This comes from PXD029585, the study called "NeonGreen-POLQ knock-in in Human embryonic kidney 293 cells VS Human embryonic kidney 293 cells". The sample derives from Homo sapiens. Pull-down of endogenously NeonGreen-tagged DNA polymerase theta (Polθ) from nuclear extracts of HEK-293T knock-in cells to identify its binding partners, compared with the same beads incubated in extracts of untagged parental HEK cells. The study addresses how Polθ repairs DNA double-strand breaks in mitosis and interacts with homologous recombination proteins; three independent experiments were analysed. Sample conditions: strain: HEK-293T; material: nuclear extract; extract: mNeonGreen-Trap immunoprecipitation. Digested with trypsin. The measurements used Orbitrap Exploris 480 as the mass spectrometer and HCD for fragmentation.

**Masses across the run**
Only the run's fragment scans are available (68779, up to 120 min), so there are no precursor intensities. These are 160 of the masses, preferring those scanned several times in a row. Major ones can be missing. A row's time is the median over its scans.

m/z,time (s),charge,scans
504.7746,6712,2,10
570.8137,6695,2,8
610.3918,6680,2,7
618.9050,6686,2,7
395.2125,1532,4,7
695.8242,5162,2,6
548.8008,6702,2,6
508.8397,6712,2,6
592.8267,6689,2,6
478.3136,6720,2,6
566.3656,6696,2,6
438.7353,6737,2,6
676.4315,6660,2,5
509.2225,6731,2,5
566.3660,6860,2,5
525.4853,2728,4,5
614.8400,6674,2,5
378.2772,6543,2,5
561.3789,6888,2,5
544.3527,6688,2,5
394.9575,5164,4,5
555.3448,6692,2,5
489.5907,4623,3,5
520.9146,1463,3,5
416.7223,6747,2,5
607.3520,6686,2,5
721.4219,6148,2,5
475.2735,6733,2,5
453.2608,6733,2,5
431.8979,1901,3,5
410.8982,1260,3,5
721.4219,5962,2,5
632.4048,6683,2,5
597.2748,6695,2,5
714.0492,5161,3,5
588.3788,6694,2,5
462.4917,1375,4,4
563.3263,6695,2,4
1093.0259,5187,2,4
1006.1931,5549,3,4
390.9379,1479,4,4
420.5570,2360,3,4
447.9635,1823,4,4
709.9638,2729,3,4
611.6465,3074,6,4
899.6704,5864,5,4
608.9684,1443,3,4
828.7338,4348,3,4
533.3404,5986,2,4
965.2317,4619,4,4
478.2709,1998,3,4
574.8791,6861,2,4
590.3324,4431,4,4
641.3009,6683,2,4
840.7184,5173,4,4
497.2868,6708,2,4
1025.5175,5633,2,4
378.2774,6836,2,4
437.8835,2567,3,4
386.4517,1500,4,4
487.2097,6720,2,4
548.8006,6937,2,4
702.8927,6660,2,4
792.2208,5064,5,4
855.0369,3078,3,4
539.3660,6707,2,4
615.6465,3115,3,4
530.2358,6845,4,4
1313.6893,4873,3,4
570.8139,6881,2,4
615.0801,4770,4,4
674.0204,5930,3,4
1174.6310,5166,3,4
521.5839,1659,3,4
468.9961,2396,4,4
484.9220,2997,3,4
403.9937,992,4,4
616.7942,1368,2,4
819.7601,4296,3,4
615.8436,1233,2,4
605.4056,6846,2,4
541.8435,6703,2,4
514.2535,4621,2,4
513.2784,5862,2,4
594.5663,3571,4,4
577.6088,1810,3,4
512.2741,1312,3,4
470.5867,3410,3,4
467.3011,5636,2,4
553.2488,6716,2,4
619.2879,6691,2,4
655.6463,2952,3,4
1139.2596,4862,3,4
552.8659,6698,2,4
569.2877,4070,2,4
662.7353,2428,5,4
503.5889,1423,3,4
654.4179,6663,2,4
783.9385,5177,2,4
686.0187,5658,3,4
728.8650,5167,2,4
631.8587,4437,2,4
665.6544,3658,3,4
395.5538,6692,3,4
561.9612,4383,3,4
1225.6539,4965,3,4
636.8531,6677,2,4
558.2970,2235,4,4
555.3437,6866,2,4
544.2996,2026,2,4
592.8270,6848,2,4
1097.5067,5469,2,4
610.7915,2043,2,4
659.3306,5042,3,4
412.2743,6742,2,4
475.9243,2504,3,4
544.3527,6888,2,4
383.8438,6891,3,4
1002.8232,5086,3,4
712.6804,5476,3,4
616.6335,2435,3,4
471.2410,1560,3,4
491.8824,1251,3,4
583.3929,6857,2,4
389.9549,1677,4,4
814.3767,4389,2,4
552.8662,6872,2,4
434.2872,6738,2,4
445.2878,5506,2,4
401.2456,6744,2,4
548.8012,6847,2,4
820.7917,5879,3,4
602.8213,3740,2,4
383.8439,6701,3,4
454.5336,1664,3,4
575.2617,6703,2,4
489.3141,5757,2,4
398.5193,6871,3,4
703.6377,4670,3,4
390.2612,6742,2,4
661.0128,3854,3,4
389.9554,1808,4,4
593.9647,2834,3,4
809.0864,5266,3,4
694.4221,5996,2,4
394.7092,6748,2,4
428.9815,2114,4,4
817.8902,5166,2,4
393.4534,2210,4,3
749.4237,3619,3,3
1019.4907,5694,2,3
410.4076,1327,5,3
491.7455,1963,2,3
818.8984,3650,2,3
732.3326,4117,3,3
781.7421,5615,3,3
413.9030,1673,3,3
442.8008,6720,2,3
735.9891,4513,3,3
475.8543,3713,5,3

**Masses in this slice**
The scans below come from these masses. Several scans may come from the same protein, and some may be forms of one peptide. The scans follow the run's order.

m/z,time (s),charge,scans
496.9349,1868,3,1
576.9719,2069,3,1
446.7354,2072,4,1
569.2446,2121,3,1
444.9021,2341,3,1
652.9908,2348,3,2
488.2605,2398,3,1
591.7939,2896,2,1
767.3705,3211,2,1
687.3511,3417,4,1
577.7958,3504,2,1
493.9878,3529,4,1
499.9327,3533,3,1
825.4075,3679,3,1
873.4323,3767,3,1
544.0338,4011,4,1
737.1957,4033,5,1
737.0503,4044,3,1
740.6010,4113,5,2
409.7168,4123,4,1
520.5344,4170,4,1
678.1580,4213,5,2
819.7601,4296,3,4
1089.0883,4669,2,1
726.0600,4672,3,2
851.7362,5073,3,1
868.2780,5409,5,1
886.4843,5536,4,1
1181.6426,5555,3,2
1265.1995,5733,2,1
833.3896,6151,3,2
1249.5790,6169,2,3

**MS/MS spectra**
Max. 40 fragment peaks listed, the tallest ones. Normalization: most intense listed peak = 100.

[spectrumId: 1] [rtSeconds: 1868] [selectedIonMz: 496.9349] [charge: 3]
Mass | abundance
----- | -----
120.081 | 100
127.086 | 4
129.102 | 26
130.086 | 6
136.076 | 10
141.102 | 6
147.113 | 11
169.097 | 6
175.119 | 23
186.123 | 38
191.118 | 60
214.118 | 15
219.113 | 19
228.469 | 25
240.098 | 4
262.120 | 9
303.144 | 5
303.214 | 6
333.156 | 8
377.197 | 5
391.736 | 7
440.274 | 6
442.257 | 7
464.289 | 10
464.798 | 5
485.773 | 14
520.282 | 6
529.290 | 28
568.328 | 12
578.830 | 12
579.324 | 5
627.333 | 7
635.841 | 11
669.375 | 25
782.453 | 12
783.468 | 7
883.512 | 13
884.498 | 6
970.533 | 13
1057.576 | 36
Suggested sequence: AFNVSSTLTQHKR
Confidence in the match: 0.99
Protein: Zinc finger protein 724 (ZNF724, A8MTY0)
Ion assignments: 120.08 = imm(F), 175.12 = y1, 186.12 = int. NV-CO, 191.12 = a2, 214.12 = int. NV, 219.11 = b2, 262.12 = int. FN, 303.21 = y2, 333.16 = b3, 391.74 = y6++, 440.27 = y3, 442.26 = y7++, 485.77 = y8++, 520.28 = y9-H2O++, 529.29 = y9++, 568.33 = y4, 578.83 = y10++, 627.33 = y11-NH3++, 635.84 = y11++, 669.38 = y5, 782.45 = y6, 883.51 = y7, 970.53 = y8, 1057.58 = y9

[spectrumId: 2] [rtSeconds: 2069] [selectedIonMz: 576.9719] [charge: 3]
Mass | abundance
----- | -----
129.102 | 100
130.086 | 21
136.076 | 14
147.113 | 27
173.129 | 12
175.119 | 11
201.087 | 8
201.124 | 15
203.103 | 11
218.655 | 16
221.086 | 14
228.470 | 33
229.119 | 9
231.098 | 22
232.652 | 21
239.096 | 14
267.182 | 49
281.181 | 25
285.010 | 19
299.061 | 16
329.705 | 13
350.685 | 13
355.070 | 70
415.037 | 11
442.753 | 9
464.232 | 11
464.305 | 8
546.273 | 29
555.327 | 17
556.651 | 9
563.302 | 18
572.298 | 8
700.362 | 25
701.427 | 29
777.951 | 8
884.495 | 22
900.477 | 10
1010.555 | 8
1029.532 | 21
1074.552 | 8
Suggested sequence: KTEVEIETVHVSTEK
Confidence in the match: 0.90
Protein: Lysine-rich coiled-coil protein 1 (KRCC1, Q9NPI7)
Ion assignments: 129.10 = y1-H2O, 130.09 = y1-NH3, 147.11 = y1, 350.69 = y6++, 464.23 = y4, 546.27 = y5-NH3, 563.30 = y5, 700.36 = y6, 900.48 = y8, 1029.53 = b9

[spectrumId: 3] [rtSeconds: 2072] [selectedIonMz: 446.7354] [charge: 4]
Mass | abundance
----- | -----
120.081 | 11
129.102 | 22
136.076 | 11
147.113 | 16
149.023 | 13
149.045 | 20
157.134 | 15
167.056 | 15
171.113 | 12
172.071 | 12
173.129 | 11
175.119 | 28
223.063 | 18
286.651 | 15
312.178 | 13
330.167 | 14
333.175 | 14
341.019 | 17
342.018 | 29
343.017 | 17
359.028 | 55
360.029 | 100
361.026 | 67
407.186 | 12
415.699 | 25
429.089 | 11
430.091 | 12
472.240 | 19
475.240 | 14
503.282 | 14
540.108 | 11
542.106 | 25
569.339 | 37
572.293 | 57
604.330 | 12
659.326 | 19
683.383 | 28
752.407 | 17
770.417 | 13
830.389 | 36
Suggested sequence: VRVVDNSALGNSPYHR
Confidence in the match: 0.99
Protein: Large ribosomal subunit protein uL14m (MRPL14, Q6P1L8)
Ion assignments: 136.08 = imm(Y), 175.12 = y1, 286.65 = y4++, 312.18 = y2, 330.17 = y5++, 407.19 = y7-NH3++, 415.70 = y7++, 472.24 = y8++, 475.24 = y3, 569.34 = b5, 572.29 = y4, 659.33 = y5, 683.38 = b6, 752.41 = b7-H2O, 770.42 = b7, 830.39 = y7

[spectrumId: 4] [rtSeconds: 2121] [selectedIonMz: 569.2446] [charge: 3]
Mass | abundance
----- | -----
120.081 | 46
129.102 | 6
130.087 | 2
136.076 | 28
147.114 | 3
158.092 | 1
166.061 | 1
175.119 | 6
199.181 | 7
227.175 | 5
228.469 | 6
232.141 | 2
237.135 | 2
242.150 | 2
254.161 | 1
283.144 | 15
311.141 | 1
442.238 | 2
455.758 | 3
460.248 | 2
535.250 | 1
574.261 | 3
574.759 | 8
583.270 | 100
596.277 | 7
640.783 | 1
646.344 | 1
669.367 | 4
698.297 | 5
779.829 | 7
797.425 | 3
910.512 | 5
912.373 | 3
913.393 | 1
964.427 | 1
Suggested sequence: FYDDPRSNDGNSYR
Confidence in the match: 0.99
Protein: NADH dehydrogenase [ubiquinone] 1 alpha subcomplex subunit 10, mitochondrial (NDUFA10, O95299)
Ion assignments: 120.08 = imm(F), 136.08 = imm(Y), 158.09 = y1-NH3, 175.12 = y1, 254.16 = int. PR, 283.14 = a2, 311.14 = b2, 574.26 = y10-H2O++, 574.76 = y10-NH3++, 583.27 = y10++, 596.28 = y5, 640.78 = y11++, 698.30 = y12++, 779.83 = y13++, 912.37 = y8

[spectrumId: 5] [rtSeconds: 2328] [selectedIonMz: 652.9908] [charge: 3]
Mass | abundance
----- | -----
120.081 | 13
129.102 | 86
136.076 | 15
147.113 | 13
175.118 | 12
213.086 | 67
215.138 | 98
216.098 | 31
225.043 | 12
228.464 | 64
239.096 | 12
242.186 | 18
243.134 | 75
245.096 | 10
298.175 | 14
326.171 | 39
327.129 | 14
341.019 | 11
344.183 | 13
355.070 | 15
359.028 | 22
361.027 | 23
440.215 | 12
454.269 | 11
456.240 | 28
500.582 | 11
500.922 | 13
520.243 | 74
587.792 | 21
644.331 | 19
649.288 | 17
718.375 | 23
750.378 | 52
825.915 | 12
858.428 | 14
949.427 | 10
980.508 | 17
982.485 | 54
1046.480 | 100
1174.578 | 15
Suggested sequence: LETNPDIKPSNVEPM(+15.99)EK
Confidence in the match: 0.99
Protein: Guanine nucleotide-binding protein-like 3 (GNL3, Q9BVP2)
Ion assignments: 129.10 = y1-H2O, 147.11 = y1, 213.09 = int. PD, 215.14 = a2, 216.10 = int. TN, 242.19 = int. IK, 243.13 = b2, 245.10 = int. PM(+15.99), 326.17 = b3-H2O, 327.13 = int. NPD, 344.18 = b3, 440.22 = b4-H2O, 454.27 = int. PDIK, 456.24 = b8++, 520.24 = y4, 587.79 = y10++, 644.33 = y11++, 649.29 = y5, 718.38 = y13-CH4SO++, 750.38 = y13++, 949.43 = y8, 982.49 = y9-CH4SO, 1046.48 = y9, 1174.58 = y10

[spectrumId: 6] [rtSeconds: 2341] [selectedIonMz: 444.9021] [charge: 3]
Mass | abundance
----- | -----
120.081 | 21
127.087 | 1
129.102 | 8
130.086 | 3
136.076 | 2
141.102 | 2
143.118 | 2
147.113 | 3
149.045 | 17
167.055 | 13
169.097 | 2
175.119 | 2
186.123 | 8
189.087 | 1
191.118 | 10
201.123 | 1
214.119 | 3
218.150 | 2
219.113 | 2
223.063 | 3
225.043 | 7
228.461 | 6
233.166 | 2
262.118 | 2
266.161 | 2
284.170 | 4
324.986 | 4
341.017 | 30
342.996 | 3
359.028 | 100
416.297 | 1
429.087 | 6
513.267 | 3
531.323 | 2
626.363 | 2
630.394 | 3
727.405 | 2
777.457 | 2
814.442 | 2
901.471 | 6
Relative to scan 1, the neutral mass is about 156.10 Da lighter. Shared peaks include that scan's b2. Shifted by that mass: scan 1's y2 to 147.11 (y1 here), y3 to 284.17 (y2 here), y6 to 626.36 (y5 here), y7 to 727.41 (y6 here), y8 to 814.44 (y7 here).
Suggested sequence: AFNVSSTLTQHK
Confidence in the match: 0.99
Protein: Zinc finger protein 724 (ZNF724, A8MTY0)
Ion assignments: 120.08 = imm(F), 129.10 = y1-H2O, 130.09 = y1-NH3, 147.11 = y1, 191.12 = a2, 219.11 = b2, 266.16 = y2-H2O, 284.17 = y2, 626.36 = y5, 727.41 = y6, 814.44 = y7, 901.47 = y8

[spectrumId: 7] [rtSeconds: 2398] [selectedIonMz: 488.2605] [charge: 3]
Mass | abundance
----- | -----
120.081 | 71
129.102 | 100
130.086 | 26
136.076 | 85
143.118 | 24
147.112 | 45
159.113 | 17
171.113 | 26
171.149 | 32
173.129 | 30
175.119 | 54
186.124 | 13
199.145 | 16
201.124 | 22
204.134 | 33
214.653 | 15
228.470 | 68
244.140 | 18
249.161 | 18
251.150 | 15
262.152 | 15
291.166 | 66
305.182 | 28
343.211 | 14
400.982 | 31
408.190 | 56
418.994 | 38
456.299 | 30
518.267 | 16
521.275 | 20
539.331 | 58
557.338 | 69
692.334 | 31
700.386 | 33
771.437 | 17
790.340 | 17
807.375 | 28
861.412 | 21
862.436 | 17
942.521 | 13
Suggested sequence: SRVITVDGNICTGK
Confidence in the match: 0.99
Protein: NADH dehydrogenase [ubiquinone] 1 alpha subcomplex subunit 10, mitochondrial (NDUFA10, O95299)
Ion assignments: 129.10 = y1-H2O, 130.09 = y1-NH3, 147.11 = y1, 186.12 = y2-H2O, 204.13 = y2, 244.14 = b2, 305.18 = y3, 343.21 = b3, 408.19 = y4, 456.30 = b4, 521.28 = y5, 539.33 = b5-H2O, 557.34 = b5, 692.33 = y7, 771.44 = b7, 790.34 = y8-NH3, 807.38 = y8

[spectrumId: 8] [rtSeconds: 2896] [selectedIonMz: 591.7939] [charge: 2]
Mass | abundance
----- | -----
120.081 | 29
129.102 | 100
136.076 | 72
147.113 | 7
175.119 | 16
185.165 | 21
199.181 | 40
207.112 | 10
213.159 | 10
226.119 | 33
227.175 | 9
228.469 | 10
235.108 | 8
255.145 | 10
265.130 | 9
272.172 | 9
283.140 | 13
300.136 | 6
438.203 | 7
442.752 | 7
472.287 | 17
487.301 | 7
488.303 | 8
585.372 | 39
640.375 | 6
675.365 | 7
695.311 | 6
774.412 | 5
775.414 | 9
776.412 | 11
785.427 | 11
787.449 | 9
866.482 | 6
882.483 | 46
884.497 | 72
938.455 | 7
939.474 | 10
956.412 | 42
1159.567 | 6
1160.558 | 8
Suggested sequence: LLGGFQETCSK
Confidence in the match: 0.90
Protein: Guanine nucleotide-binding protein-like 3 (GNL3, Q9BVP2)
Ion assignments: 120.08 = imm(F), 129.10 = y1-H2O, 147.11 = y1, 199.18 = a2, 227.18 = b2, 438.20 = y4, 695.31 = y6, 956.41 = y9

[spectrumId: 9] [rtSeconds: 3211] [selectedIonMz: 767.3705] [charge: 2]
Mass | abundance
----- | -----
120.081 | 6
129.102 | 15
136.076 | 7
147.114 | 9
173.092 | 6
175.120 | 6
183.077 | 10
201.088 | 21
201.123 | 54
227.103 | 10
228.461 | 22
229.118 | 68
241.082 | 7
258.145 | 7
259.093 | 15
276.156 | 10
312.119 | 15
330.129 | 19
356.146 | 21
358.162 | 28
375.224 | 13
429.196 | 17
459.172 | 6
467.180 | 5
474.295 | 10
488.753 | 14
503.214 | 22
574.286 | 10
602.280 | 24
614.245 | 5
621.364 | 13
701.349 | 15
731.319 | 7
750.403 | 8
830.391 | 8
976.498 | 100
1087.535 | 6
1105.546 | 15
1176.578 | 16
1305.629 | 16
Suggested sequence: VEEAEPEEFVVEK
Confidence in the match: 0.99
Protein: Chromobox protein homolog 3 (CBX3, Q13185)
Ion assignments: 120.08 = imm(F), 129.10 = y1-H2O, 147.11 = y1, 173.09 = int. EA-CO, 183.08 = int. EA-H2O, 201.09 = int. EA, 201.12 = a2, 227.10 = int. EP, 229.12 = b2, 241.08 = int. EE-H2O, 258.15 = y2-H2O, 259.09 = int. EE, 276.16 = y2, 312.12 = int. EEA-H2O, 330.13 = int. EEA, 356.15 = int. EPE, 358.16 = b3, 375.22 = y3, 429.20 = b4, 459.17 = int. EEAE, 474.30 = y4, 488.75 = y8++, 503.21 = int. PEEF, 602.28 = int. PEEFV, 621.36 = y5, 701.35 = int. PEEFVV, 750.40 = y6, 976.50 = y8, 1087.54 = y9-H2O, 1105.55 = y9, 1176.58 = y10, 1305.63 = y11

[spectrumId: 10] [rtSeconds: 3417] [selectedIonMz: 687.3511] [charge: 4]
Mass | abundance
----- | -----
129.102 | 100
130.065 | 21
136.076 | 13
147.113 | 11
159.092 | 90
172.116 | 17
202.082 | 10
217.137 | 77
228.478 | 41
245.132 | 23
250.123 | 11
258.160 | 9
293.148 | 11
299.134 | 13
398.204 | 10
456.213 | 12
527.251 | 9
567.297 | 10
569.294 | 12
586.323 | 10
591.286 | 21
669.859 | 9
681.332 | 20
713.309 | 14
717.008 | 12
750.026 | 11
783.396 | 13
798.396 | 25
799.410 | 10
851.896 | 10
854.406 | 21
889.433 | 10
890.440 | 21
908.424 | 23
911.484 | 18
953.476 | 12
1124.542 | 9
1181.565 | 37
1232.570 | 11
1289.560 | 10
Suggested sequence: KLETNPDIKPSNVEPMEKEFGLCK
Confidence in the match: 0.90
Protein: Guanine nucleotide-binding protein-like 3 (GNL3, Q9BVP2)
Ion assignments: 129.10 = y1-H2O, 147.11 = y1, 250.12 = y2, 299.13 = int. PSN, 398.20 = int. PSNV, 567.30 = y5, 569.29 = b5-NH3, 586.32 = b5, 591.29 = y10++, 798.40 = b7, 854.41 = y15++, 911.48 = b8, 953.48 = y8, 1181.57 = y10

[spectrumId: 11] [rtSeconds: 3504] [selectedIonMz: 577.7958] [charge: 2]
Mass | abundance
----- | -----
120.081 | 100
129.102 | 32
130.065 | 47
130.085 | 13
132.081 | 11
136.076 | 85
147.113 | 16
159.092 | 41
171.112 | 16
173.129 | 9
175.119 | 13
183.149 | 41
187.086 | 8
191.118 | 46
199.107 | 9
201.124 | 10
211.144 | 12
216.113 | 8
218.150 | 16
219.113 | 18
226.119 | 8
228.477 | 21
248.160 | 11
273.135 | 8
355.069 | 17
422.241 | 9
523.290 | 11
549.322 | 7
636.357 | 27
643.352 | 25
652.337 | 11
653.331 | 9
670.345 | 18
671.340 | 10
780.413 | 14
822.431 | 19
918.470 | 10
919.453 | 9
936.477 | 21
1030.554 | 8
Suggested sequence: AFNWSSTLTK
Confidence in the match: 0.99
Protein: Zinc finger protein 724 (ZNF724, A8MTY0) (or a close relative)
Ion assignments: 120.08 = imm(F), 129.10 = y1-H2O, 130.09 = y1-NH3, 147.11 = y1, 159.09 = imm(W), 191.12 = a2, 219.11 = b2, 248.16 = y2, 549.32 = y5, 636.36 = y6, 822.43 = y7, 918.47 = y8-H2O, 919.45 = y8-NH3, 936.48 = y8

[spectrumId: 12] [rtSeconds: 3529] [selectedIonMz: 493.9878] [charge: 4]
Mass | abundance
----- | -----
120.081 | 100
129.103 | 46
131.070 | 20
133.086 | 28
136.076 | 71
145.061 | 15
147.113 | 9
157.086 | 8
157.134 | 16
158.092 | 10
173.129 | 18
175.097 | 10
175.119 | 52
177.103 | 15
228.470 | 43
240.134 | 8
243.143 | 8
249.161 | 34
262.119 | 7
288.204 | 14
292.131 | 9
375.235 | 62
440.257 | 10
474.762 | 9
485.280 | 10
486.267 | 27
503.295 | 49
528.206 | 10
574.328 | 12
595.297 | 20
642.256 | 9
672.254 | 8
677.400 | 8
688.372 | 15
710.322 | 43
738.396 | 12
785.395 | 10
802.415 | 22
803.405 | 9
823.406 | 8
Suggested sequence: SGFNLEELEKNNAQSIR + an aluminium ion in place of three protons (+23.958 Da) (site open)
Confidence in the match: 0.90
Protein: Guanine nucleotide-binding protein-like 3 (GNL3, Q9BVP2)
Ion assignments: 120.08 = imm(F), 145.06 = b2, 158.09 = y1-NH3, 175.12 = y1, 243.14 = y4-H2O++, 262.12 = int. FN, 288.20 = y2, 292.13 = b3, 375.24 = y3, 485.28 = y4-H2O, 486.27 = y4-NH3, 503.30 = y4, 528.21 = int. FNLE(+23.96), 574.33 = y5, 672.25 = b6, 688.37 = y6, 785.40 = y7-NH3, 802.42 = y7

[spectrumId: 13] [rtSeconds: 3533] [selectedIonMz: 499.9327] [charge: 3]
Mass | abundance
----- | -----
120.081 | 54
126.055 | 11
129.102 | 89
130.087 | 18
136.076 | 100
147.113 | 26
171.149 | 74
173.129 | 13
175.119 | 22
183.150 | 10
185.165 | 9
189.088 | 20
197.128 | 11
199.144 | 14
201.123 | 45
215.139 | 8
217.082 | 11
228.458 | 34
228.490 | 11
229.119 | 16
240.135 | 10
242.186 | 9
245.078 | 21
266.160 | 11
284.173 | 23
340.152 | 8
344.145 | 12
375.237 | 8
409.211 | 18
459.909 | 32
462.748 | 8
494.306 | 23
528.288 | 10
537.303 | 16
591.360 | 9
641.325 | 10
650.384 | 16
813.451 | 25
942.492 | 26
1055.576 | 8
Suggested sequence: VVEDIEYLKFDK
Confidence in the match: 0.99
Protein: NADH dehydrogenase [ubiquinone] 1 alpha subcomplex subunit 10, mitochondrial (NDUFA10, O95299)
Ion assignments: 120.08 = imm(F), 129.10 = y1-H2O, 130.09 = y1-NH3, 136.08 = imm(Y), 147.11 = y1, 171.15 = a2, 199.14 = b2, 201.12 = int. VE-CO, 217.08 = int. ED-CO, 229.12 = int. VE, 242.19 = int. LK, 245.08 = int. ED, 344.15 = int. VED, 409.21 = y3, 462.75 = y7-H2O++, 528.29 = y8++, 537.30 = y4, 641.33 = y10-H2O++, 650.38 = y5, 813.45 = y6, 942.49 = y7, 1055.58 = y8

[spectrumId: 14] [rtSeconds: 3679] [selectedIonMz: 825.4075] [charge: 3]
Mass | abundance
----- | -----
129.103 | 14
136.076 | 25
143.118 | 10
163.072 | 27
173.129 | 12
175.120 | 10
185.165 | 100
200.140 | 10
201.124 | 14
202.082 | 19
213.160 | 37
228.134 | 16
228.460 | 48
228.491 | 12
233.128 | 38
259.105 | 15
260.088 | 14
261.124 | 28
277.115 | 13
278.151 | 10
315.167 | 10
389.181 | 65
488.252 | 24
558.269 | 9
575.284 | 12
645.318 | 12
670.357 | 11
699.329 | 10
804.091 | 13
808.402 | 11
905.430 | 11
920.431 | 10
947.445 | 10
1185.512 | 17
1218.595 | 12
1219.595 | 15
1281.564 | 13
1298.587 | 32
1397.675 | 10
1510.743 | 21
Suggested sequence: no peptide assigned

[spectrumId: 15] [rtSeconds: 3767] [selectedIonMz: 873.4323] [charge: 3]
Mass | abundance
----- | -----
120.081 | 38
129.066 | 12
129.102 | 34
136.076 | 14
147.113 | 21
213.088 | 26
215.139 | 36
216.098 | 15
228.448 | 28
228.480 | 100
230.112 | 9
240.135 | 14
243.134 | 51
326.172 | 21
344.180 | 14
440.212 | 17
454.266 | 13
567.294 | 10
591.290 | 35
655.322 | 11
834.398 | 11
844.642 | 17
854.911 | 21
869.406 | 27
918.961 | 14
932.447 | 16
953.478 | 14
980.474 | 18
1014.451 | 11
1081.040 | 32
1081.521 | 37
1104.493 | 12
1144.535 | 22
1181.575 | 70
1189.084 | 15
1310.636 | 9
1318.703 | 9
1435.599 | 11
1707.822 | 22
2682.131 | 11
Compared with scan 10, this peptide measures about 128.10 Da lighter. Shared peaks include that scan's y1, y5, y8, y10 and y10++.
Suggested sequence: LETNPDIKPSNVEPMEKEFGLCK
Confidence in the match: 0.90
Protein: Guanine nucleotide-binding protein-like 3 (GNL3, Q9BVP2)
Ion assignments: 120.08 = imm(F), 129.10 = y1-H2O, 147.11 = y1, 213.09 = int. PD, 215.14 = a2, 216.10 = int. TN, 243.13 = b2, 326.17 = b3-H2O, 344.18 = b3, 440.21 = b4-H2O, 454.27 = int. PDIK, 567.29 = y5, 591.29 = y10++, 953.48 = y8, 1081.04 = y19++, 1181.58 = y10, 1310.64 = y11, 1707.82 = y15

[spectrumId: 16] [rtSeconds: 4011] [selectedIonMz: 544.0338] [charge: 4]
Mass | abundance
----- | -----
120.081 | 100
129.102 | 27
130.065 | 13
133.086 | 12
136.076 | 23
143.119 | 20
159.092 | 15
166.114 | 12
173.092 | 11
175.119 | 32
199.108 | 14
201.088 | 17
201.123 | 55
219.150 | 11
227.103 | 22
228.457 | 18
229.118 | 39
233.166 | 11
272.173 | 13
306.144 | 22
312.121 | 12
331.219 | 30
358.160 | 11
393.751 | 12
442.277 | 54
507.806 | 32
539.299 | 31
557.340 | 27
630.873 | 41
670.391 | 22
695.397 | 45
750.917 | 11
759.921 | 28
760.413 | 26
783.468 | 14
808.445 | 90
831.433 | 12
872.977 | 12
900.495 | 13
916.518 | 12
Against scan 9, the neutral mass is about 639.38 Da heavier. Shared peaks include that scan's b2 and b3. Moved by the same mass, divided by the ion's charge: scan 9's y8++ to 808.45 (y13++ here).
Suggested sequence: VEEAEPEEFVVEKVLDRR
Confidence in the match: 0.99
Protein: Chromobox protein homolog 3 (CBX3, Q13185)
Ion assignments: 120.08 = imm(F), 166.11 = y2++, 173.09 = int. EA-CO, 175.12 = y1, 199.11 = int. EP-CO, 201.09 = int. EA, 201.12 = a2, 227.10 = int. EP, 229.12 = b2, 331.22 = y2, 358.16 = b3, 393.75 = y6++, 507.81 = y8++, 539.30 = y13+++, 557.34 = y9++, 630.87 = y10++, 695.40 = y11++, 750.92 = y12-H2O++, 759.92 = y12++, 808.45 = y13++

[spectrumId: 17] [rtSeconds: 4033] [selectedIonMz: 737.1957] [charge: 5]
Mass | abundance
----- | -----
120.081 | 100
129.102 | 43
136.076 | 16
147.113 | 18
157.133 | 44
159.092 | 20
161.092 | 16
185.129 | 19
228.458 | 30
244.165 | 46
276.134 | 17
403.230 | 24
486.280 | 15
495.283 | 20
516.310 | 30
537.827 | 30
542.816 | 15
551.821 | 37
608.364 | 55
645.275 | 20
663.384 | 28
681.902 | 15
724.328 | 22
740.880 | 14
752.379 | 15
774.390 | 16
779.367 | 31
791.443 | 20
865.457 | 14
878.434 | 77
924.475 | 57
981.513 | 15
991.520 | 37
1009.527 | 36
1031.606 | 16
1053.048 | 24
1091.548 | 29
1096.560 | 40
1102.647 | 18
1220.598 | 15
Suggested sequence: AIKGPHLANSILFQSSGLTN(-17.03)GIIEEKDIHEELPK
Confidence in the match: 0.25
Also possible: another sequence or form (confidence 0.75)
Protein: Guanine nucleotide-binding protein-like 3 (GNL3, Q9BVP2), if the peptide is right
Ion assignments: 120.08 = imm(F), 129.10 = y1-H2O, 147.11 = y1, 157.13 = a2, 185.13 = b2, 244.17 = y2, 276.13 = int. FQ, 486.28 = b10-H2O++, 495.28 = b10++, 542.82 = b11-H2O++, 551.82 = b11++, 608.36 = b12++, 681.90 = b13++, 924.48 = y16++, 1009.53 = y18++, 1053.05 = y19++, 1096.56 = y20++, 1102.65 = b11

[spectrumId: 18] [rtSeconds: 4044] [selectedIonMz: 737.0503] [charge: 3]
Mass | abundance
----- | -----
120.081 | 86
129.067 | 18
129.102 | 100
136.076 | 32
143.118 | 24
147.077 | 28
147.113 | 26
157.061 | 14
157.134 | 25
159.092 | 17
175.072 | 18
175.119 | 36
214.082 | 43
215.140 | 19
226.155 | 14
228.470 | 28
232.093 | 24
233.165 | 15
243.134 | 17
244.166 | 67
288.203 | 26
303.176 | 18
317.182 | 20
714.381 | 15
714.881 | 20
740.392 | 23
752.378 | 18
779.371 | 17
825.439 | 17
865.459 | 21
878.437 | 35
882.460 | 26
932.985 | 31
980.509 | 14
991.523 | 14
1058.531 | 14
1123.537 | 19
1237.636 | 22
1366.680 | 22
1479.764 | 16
Suggested sequence: SSGLTNGIIEEKDIHEELPK
Confidence in the match: 0.99
Protein: Guanine nucleotide-binding protein-like 3 (GNL3, Q9BVP2)
Ion assignments: 129.10 = y1-H2O, 147.08 = a2, 147.11 = y1, 157.06 = b2-H2O, 175.07 = b2, 214.08 = b3-H2O, 226.16 = y2-H2O, 232.09 = b3, 244.17 = y2, 740.39 = y12++, 825.44 = y14++, 882.46 = y15++, 932.99 = y16++, 980.51 = y8, 1237.64 = y10, 1366.68 = y11, 1479.76 = y12

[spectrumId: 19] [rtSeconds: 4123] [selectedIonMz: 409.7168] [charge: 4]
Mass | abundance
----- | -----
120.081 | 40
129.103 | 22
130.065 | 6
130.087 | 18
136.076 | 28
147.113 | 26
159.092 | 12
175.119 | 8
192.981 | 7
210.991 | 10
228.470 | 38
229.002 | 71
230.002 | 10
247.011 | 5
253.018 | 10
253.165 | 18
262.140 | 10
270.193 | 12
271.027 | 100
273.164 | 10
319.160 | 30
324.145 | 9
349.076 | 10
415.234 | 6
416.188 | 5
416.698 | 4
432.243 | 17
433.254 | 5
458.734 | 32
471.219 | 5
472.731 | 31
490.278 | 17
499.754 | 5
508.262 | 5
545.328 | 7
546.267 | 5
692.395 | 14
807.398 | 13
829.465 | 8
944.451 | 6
Suggested sequence: LRYGMWHFLLGDK
Confidence in the match: 0.99
Protein: NADH dehydrogenase [ubiquinone] 1 alpha subcomplex subunit 10, mitochondrial (NDUFA10, O95299)
Ion assignments: 120.08 = imm(F), 129.10 = y1-H2O, 130.09 = y1-NH3, 136.08 = imm(Y), 147.11 = y1, 159.09 = imm(W), 253.17 = b2-NH3, 262.14 = y2, 270.19 = b2, 273.16 = y5++, 319.16 = y3, 324.15 = int. WH, 415.23 = y7++, 432.24 = y4, 433.25 = b3, 472.73 = b7++, 490.28 = b4, 499.75 = y8-NH3++, 508.26 = y8++, 545.33 = y5, 546.27 = b8++, 692.40 = y6, 807.40 = b6, 829.47 = y7, 944.45 = b7

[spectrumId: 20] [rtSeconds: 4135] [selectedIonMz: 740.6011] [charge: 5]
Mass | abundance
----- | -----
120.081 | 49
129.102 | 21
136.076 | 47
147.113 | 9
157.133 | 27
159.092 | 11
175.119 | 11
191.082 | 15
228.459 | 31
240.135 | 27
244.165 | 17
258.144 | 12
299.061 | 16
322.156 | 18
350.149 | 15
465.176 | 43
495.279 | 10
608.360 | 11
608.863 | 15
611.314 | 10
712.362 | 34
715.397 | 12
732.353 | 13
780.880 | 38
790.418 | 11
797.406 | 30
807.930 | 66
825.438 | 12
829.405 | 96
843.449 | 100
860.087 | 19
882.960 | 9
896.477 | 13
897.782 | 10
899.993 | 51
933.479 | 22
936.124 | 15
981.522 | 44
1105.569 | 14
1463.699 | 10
Compared with scan 18, the neutral mass is about 1489.84 Da heavier. Shared peaks include scan 18's y1, y2 and y14++.
Suggested sequence: AIKGPHLANSILFQSSGLTNGIIEEKDIHEELPK
Confidence in the match: 0.60
Also possible: another sequence or form (confidence 0.40)
Protein: Guanine nucleotide-binding protein-like 3 (GNL3, Q9BVP2), if the peptide is right
Ion assignments: 120.08 = imm(F), 129.10 = y1-H2O, 147.11 = y1, 157.13 = a2, 244.17 = y2, 495.28 = b10++, 608.36 = b12++, 608.86 = b12++ M+1, 825.44 = y14++

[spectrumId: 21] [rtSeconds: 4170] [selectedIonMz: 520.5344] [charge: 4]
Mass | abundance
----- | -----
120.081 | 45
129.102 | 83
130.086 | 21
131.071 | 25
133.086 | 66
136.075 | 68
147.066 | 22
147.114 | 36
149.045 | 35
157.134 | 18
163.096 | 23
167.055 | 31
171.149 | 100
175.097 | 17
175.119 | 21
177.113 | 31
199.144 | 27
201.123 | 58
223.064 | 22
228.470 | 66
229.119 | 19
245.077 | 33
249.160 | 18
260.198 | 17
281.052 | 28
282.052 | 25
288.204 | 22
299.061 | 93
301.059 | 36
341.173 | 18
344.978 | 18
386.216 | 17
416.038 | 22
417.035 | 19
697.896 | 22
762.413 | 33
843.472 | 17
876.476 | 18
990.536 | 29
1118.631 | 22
Against scan 13, this peptide measures about 581.33 Da heavier. The peaks in common include that scan's b2 and y1. Shifted by that mass: that scan's y3 to 990.54 (y8 here), y4 to 1118.63 (y9 here).
Suggested sequence: VVEDIEYLKFDKGPWLK
Confidence in the match: 0.99
Protein: NADH dehydrogenase [ubiquinone] 1 alpha subcomplex subunit 10, mitochondrial (NDUFA10, O95299)
Ion assignments: 120.08 = imm(F), 129.10 = y1-H2O, 130.09 = y1-NH3, 136.08 = imm(Y), 147.11 = y1, 171.15 = a2, 199.14 = b2, 260.20 = y2, 697.90 = y11++, 762.41 = y12++, 843.47 = y7, 876.48 = y14++, 990.54 = y8, 1118.63 = y9

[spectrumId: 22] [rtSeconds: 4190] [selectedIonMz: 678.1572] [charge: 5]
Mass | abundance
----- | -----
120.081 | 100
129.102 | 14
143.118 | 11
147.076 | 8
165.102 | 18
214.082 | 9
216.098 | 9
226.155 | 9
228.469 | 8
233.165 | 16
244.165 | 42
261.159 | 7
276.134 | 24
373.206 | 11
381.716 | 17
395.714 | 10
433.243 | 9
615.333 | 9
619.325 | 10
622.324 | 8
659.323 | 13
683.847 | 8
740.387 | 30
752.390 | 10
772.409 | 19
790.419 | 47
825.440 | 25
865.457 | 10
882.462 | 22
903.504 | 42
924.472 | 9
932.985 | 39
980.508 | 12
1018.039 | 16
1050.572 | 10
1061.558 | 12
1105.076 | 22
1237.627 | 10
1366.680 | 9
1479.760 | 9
Relative to scan 18, this peptide measures about 1177.62 Da heavier. Recurring here: that scan's y8, y10, y11, y12, y12++, y14++, y15++ and y16++.
Suggested sequence: GPHLANSILFQSSGLTNGIIEEKDIHEELPK
Confidence in the match: 0.99
Protein: Guanine nucleotide-binding protein-like 3 (GNL3, Q9BVP2)
Ion assignments: 120.08 = imm(F), 129.10 = y1-H2O, 216.10 = int. QS, 226.16 = y2-H2O, 233.17 = int. LF-CO, 244.17 = y2, 261.16 = int. LF, 276.13 = int. FQ, 395.71 = b8++, 433.24 = y7++, 615.33 = y5, 619.33 = y10++, 622.32 = y16+++, 659.32 = b7-H2O, 683.85 = y11++, 740.39 = y12++, 752.39 = y6, 772.41 = b8-H2O, 790.42 = b8, 825.44 = y14++, 882.46 = y15++, 903.50 = b9, 924.47 = y16-NH3++, 932.99 = y16++, 980.51 = y8, 1018.04 = y18++, 1050.57 = b10, 1061.56 = y19++, 1105.08 = y20++, 1237.63 = y10, 1366.68 = y11, 1479.76 = y12

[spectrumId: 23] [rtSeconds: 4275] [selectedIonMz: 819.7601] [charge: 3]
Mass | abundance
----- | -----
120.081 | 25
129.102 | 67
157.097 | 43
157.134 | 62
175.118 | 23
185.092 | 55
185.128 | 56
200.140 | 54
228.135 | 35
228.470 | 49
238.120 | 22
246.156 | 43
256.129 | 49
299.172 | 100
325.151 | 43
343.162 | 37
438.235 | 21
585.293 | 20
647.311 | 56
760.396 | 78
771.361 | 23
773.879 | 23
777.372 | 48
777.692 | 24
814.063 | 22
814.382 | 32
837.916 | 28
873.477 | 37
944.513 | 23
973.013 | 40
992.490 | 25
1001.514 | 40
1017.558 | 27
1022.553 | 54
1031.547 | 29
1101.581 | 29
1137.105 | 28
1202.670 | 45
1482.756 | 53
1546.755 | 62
Suggested sequence: SPASIEVVKPM(+15.99)EAASAILSQADAR
Confidence in the match: 0.99
Protein: Guanine nucleotide-binding protein-like 3 (GNL3, Q9BVP2)
Ion assignments: 157.10 = a2, 157.13 = int. AI-CO, 175.12 = y1, 185.09 = b2, 185.13 = int. AI, 228.14 = a3, 238.12 = b3-H2O, 246.16 = y2, 256.13 = b3, 325.15 = b4-H2O, 343.16 = b4, 438.24 = b5-H2O, 585.29 = b6, 647.31 = y6, 760.40 = y7, 773.88 = y15++, 837.92 = y16++, 873.48 = y8, 944.51 = y9, 1001.51 = y19++, 1031.55 = y10, 1101.58 = y21++, 1137.11 = y22++, 1482.76 = y15-CH4SO, 1546.76 = y15

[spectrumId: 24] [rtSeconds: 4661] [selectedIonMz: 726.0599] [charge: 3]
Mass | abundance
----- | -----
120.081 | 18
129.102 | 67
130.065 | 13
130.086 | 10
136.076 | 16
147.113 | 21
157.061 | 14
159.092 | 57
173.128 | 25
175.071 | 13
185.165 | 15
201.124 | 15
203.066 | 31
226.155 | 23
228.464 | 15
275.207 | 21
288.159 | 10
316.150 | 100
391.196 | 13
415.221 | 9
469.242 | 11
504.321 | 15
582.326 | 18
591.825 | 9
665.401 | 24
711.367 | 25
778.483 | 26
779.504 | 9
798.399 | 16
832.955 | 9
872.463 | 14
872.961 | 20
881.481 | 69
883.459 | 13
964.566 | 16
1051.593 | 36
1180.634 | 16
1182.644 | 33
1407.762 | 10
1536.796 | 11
Suggested sequence: SDLVPKENLESWLNYLKK
Confidence in the match: 0.99
Protein: Guanine nucleotide-binding protein-like 3 (GNL3, Q9BVP2)
Ion assignments: 129.10 = y1-H2O, 130.09 = y1-NH3, 136.08 = imm(Y), 147.11 = y1, 159.09 = imm(W), 175.07 = a2, 203.07 = b2, 226.16 = int. PK, 275.21 = y2, 288.16 = a3, 316.15 = b3, 391.20 = int. LNY, 415.22 = b4, 469.24 = int. PKEN, 582.33 = int. PKENL, 665.40 = y5, 711.37 = int. PKENLE, 778.48 = y6, 832.96 = y13++, 872.96 = y14-NH3++, 881.48 = y14++, 883.46 = b8, 964.57 = y7, 1051.59 = y8, 1180.63 = y9, 1407.76 = y11, 1536.80 = y12

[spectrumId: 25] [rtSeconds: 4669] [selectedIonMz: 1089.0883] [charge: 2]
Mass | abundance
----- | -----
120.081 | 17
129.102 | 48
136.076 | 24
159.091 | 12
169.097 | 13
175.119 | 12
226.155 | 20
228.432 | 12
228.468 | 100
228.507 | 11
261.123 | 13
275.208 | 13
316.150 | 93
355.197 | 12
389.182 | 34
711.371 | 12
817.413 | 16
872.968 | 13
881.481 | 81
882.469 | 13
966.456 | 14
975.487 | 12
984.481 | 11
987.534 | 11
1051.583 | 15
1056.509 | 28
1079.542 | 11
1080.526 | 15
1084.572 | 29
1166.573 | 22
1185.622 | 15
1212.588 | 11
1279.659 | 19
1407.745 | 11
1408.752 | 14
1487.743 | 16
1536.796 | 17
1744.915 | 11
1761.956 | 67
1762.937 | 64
Suggested sequence: SDLVPKENLESWLNYLKK at M+1
Confidence in the match: 0.90
Protein: Guanine nucleotide-binding protein-like 3 (GNL3, Q9BVP2)
Ion assignments: 129.10 = y1-H2O, 136.08 = imm(Y), 159.09 = imm(W), 275.21 = y2, 316.15 = b3, 355.20 = int. PKE, 872.97 = y14-NH3++, 881.48 = y14++, 1051.58 = y8, 1212.59 = b11, 1407.75 = y11, 1408.75 = y11 M+1, 1536.80 = y12, 1744.92 = y14-NH3, 1761.96 = y14

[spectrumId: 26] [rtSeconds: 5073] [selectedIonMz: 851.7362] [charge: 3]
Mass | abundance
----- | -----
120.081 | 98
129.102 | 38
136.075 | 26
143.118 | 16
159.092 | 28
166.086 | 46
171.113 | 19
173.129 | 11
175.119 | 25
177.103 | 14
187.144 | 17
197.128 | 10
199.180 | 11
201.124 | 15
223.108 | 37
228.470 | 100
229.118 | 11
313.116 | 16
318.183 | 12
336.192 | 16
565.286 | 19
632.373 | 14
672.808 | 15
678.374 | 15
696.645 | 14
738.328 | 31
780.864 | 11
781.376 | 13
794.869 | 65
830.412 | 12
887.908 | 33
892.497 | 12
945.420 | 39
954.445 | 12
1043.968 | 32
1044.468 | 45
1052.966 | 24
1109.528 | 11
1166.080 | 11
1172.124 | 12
Suggested sequence: KEQGQERTEEEMLWDQSILGF
Confidence in the match: 0.90
Protein: Lysine-rich coiled-coil protein 1 (KRCC1, Q9NPI7)
Ion assignments: 120.08 = imm(F), 143.12 = int. LG-CO, 159.09 = imm(W), 166.09 = y1, 171.11 = int. LG, 173.13 = int. SI-CO, 201.12 = int. SI, 223.11 = y2, 318.18 = y3-H2O, 336.19 = y3, 672.81 = b11++, 738.33 = b12++, 794.87 = b13++, 887.91 = b14++, 945.42 = b15++, 1043.97 = b17-H2O++, 1044.47 = b17-H2O++ M+1, 1052.97 = b17++

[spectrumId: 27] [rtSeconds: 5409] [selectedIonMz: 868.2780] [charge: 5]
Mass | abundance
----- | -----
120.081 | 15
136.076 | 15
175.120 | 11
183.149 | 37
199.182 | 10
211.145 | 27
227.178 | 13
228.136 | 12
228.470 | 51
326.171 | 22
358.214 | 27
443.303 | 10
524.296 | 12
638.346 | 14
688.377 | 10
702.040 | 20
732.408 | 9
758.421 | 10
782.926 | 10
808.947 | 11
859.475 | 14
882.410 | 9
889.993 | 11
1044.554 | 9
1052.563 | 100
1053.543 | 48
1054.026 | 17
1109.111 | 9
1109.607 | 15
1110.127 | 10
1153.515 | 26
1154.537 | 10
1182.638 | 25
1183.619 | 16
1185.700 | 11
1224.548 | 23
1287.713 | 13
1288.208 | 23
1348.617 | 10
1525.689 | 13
Suggested sequence: LLVQDKFEVLNYTSIPIFLPEVTIGAHQTDRVLHQFR
Confidence in the match: 0.60
Also possible: another sequence or form (confidence 0.40)
Protein: NADH dehydrogenase [ubiquinone] 1 alpha subcomplex subunit 10, mitochondrial (NDUFA10, O95299), if the peptide is right
Ion assignments: 120.08 = imm(F), 136.08 = imm(Y), 175.12 = y1, 199.18 = a2, 227.18 = b2, 326.17 = int. PEV, 358.21 = int. PIF, 702.04 = y18+++, 782.93 = y13++, 889.99 = y15++, 1052.56 = y18++, 1109.11 = y19++, 1109.61 = y19++ M+1, 1182.64 = y20++, 1185.70 = b10, 1287.71 = y22++, 1288.21 = y22++ M+1

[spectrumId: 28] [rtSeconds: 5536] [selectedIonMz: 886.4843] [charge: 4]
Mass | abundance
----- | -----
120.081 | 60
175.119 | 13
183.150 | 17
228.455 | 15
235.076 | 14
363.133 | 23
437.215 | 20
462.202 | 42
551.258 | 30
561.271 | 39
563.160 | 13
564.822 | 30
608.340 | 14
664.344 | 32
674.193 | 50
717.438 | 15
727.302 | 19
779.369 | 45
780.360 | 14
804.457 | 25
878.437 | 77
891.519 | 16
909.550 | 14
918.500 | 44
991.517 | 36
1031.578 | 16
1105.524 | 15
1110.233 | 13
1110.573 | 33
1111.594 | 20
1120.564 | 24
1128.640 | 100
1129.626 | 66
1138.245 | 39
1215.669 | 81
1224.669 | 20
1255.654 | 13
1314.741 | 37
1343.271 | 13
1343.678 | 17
Suggested sequence: SM(+15.99)QVVPLDKQITIIDSPSFIVSPLNSSSALALR
Confidence in the match: 0.90
Protein: Guanine nucleotide-binding protein-like 3 (GNL3, Q9BVP2)
Ion assignments: 120.08 = imm(F), 175.12 = y1, 235.08 = b2, 363.13 = b3, 462.20 = b4, 561.27 = b5, 564.82 = y11++, 608.34 = y12++, 804.46 = y8, 918.50 = y9, 1031.58 = y10, 1111.59 = y11-NH3, 1128.64 = y11, 1215.67 = y12, 1255.65 = b11, 1314.74 = y13

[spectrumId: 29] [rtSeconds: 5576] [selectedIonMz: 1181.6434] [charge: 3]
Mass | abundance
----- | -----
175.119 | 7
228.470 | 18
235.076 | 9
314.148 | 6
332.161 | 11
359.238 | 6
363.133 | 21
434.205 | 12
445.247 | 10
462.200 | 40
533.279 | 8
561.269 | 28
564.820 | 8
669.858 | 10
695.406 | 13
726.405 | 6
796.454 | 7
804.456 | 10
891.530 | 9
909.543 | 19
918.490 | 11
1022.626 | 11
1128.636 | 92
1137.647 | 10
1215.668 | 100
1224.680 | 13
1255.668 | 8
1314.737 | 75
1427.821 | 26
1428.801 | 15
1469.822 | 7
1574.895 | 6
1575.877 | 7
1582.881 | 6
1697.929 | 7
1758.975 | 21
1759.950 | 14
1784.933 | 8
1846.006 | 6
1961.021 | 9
The same neutral mass as scan 28, at another charge. Recurring here: that scan's b11, y1, y8, y9, y11, y11++, y12 and y13.
Suggested sequence: SM(+15.99)QVVPLDKQITIIDSPSFIVSPLNSSSALALR
Confidence in the match: 0.99
Protein: Guanine nucleotide-binding protein-like 3 (GNL3, Q9BVP2)
Ion assignments: 175.12 = y1, 235.08 = b2, 314.15 = int. PSF-H2O, 332.16 = int. PSF, 359.24 = y3, 363.13 = b3, 434.21 = a4, 445.25 = int. PSFI, 462.20 = b4, 561.27 = b5, 564.82 = y11++, 669.86 = b12-H2O++, 695.41 = int. PLDKQI, 726.41 = b13-H2O++, 804.46 = y8, 918.49 = y9, 1128.64 = y11, 1215.67 = y12, 1255.67 = b11, 1314.74 = y13, 1427.82 = y14, 1469.82 = b13, 1574.90 = y15, 1582.88 = b14, 1697.93 = b15, 1758.98 = y17, 1784.93 = b16, 1846.01 = y18, 1961.02 = y19

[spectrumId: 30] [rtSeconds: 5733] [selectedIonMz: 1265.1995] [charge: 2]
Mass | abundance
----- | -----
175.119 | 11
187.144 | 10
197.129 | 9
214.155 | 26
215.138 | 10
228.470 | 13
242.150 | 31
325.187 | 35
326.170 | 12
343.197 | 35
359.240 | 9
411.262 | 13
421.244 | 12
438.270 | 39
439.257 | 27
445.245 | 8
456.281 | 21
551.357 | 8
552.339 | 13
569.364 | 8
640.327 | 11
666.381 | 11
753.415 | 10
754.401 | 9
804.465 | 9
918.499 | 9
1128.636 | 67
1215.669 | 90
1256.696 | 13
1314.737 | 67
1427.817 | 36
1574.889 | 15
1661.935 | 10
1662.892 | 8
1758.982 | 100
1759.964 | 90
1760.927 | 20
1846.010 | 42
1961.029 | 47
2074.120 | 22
Against scan 28, this peptide measures about 1013.52 Da lighter. The peaks in common include that scan's y1, y8, y9 and y11.
Suggested sequence: QITIIDSPSFIVSPLNSSSALALR
Confidence in the match: 0.99
Protein: Guanine nucleotide-binding protein-like 3 (GNL3, Q9BVP2)
Ion assignments: 175.12 = y1, 187.14 = int. IT-CO, 197.13 = int. IT-H2O, 214.16 = a2, 215.14 = int. IT, 242.15 = b2, 325.19 = b3-H2O, 326.17 = b3-NH3, 343.20 = b3, 359.24 = y3, 438.27 = b4-H2O, 439.26 = b4-NH3, 445.25 = int. PSFI, 456.28 = b4, 551.36 = b5-H2O, 552.34 = b5-NH3, 569.36 = b5, 666.38 = b6-H2O, 753.42 = b7-H2O, 754.40 = b7-NH3, 804.47 = y8, 918.50 = y9, 1128.64 = y11, 1215.67 = b11, 1256.70 = p-NH3++, 1314.74 = b12, 1427.82 = y14, 1574.89 = y15, 1661.94 = y16, 1758.98 = y17, 1846.01 = y18, 1961.03 = y19, 2074.12 = y20

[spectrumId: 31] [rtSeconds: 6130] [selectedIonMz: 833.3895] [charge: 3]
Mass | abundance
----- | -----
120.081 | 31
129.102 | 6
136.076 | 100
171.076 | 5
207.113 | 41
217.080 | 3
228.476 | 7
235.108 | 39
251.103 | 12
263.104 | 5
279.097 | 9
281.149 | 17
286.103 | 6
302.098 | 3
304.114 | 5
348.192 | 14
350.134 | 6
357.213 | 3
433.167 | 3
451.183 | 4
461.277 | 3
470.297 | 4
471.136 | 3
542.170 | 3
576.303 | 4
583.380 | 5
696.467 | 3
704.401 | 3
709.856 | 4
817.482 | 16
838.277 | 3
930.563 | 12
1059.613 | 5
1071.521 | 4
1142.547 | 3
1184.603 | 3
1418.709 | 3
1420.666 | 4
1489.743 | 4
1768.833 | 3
Suggested sequence: SFILDKIIEEDDAYDFSTDYV
Confidence in the match: 0.99
Protein: Guanine nucleotide-binding protein-like 3 (GNL3, Q9BVP2)
Ion assignments: 120.08 = imm(F), 136.08 = imm(Y), 207.11 = a2, 235.11 = b2, 251.10 = int. YD-CO, 263.10 = int. DF, 279.10 = int. YD, 281.15 = y2, 286.10 = int. STD-H2O, 302.10 = int. DDA, 304.11 = int. STD, 348.19 = b3, 350.13 = int. DAY, 357.21 = int. LDK, 451.18 = int. DFST, 461.28 = b4, 470.30 = int. ILDK, 576.30 = b5, 704.40 = b6, 709.86 = b12++, 817.48 = b7, 930.56 = b8, 1059.61 = b9, 1418.71 = b12, 1489.74 = b13

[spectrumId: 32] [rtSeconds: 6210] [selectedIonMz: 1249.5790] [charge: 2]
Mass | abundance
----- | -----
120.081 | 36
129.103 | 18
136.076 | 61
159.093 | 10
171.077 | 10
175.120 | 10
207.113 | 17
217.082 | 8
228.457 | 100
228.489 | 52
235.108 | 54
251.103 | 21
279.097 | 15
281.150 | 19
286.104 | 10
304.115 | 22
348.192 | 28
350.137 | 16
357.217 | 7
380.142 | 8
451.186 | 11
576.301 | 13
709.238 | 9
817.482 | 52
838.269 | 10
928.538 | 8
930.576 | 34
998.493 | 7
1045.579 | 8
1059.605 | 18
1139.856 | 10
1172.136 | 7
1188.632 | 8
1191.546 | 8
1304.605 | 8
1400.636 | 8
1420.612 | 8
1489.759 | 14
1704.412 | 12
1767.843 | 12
Same neutral mass as scan 31, at another charge. The peaks in common include scan 31's b2, b3, b5, b7, b8, b9, b13 and y2.
Suggested sequence: SFILDKIIEEDDAYDFSTDYV
Confidence in the match: 0.99
Protein: Guanine nucleotide-binding protein-like 3 (GNL3, Q9BVP2)
Ion assignments: 120.08 = imm(F), 136.08 = imm(Y), 207.11 = a2, 217.08 = int. TD, 235.11 = b2, 251.10 = int. YD-CO, 279.10 = int. YD, 281.15 = y2, 286.10 = int. STD-H2O, 304.12 = int. STD, 348.19 = b3, 350.14 = int. DAY, 380.14 = int. TDY, 451.19 = int. DFST, 576.30 = b5, 817.48 = b7, 930.58 = b8, 1059.61 = b9, 1188.63 = b10, 1489.76 = b13, 1767.84 = b15

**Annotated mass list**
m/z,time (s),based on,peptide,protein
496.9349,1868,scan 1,AFNVSSTLTQHKR,ZNF724
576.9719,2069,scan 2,KTEVEIETVHVSTEK,KRCC1
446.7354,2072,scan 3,VRVVDNSALGNSPYHR,MRPL14
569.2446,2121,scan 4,FYDDPRSNDGNSYR,NDUFA10
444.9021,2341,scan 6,AFNVSSTLTQHK,ZNF724
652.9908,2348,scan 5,LETNPDIKPSNVEPM(+15.99)EK,GNL3
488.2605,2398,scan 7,SRVITVDGNICTGK,NDUFA10
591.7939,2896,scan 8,LLGGFQETCSK,GNL3
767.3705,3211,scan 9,VEEAEPEEFVVEK,CBX3
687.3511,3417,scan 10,KLETNPDIKPSNVEPMEKEFGLCK,GNL3
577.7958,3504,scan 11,AFNWSSTLTK,ZNF724 (or a close relative)
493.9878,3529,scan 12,"SGFNLEELEKNNAQSIR plus an aluminium ion in place of three protons (+23.958 Da), site not determined",GNL3
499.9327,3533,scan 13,VVEDIEYLKFDK,NDUFA10
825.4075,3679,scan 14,unknown,-
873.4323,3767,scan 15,LETNPDIKPSNVEPMEKEFGLCK,GNL3
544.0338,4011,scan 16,VEEAEPEEFVVEKVLDRR,CBX3
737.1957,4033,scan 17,AIKGPHLANSILFQSSGLTN(-17.03)GIIEEKDIHEELPK (only a guess),"GNL3, if the peptide is right"
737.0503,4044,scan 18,SSGLTNGIIEEKDIHEELPK,GNL3
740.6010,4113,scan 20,AIKGPHLANSILFQSSGLTNGIIEEKDIHEELPK (uncertain),"GNL3, if the peptide is right"
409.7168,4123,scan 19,LRYGMWHFLLGDK,NDUFA10
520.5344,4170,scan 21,VVEDIEYLKFDKGPWLK,NDUFA10
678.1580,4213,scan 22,GPHLANSILFQSSGLTNGIIEEKDIHEELPK,GNL3
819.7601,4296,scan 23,SPASIEVVKPM(+15.99)EAASAILSQADAR,GNL3
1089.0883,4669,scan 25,SDLVPKENLESWLNYLKK at M+1,GNL3
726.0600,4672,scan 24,SDLVPKENLESWLNYLKK,GNL3
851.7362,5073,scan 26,KEQGQERTEEEMLWDQSILGF,KRCC1
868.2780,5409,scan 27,LLVQDKFEVLNYTSIPIFLPEVTIGAHQTDRVLHQFR (uncertain),"NDUFA10, if the peptide is right"
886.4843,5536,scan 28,SM(+15.99)QVVPLDKQITIIDSPSFIVSPLNSSSALALR,GNL3
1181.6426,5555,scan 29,SM(+15.99)QVVPLDKQITIIDSPSFIVSPLNSSSALALR,GNL3
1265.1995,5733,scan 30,QITIIDSPSFIVSPLNSSSALALR,GNL3
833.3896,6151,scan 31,SFILDKIIEEDDAYDFSTDYV,GNL3
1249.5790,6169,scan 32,SFILDKIIEEDDAYDFSTDYV,GNL3

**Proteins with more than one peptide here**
- Scans 1, 6 and 11: 3 peptides of Zinc finger protein 724 (ZNF724, A8MTY0). These scans cover residues 346-358 and 570-579 of its 619 residues. 1 of the peptides could also come from a close relative.
- Scans 2 and 26: 2 peptides of Lysine-rich coiled-coil protein 1 (KRCC1, Q9NPI7). These scans cover residues 199-213 and 239-259 of its 259 residues.
- Scans 4, 7, 13, 19 and 21: 5 peptides of NADH dehydrogenase [ubiquinone] 1 alpha subcomplex subunit 10, mitochondrial (NDUFA10, O95299). These scans cover residues 36-48, 57-70, 117-130 and 269-285 of its 355 residues. Scan 27 may belong here too.
- Scans 5, 8, 10, 12, 15, 18, 22, 23, 24, 25, 28, 29, 30, 31 and 32: 12 peptides of Guanine nucleotide-binding protein-like 3 (GNL3, Q9BVP2). These scans cover residues 91-114, 180-197, 243-253, 291-347, 425-441, 445-475 and 529-549 of its 549 residues. Scans 17 and 20 may belong here too.
- Scans 9 and 16: 2 peptides of Chromobox protein homolog 3 (CBX3, Q13185). These scans cover residues 22-39 of its 183 residues.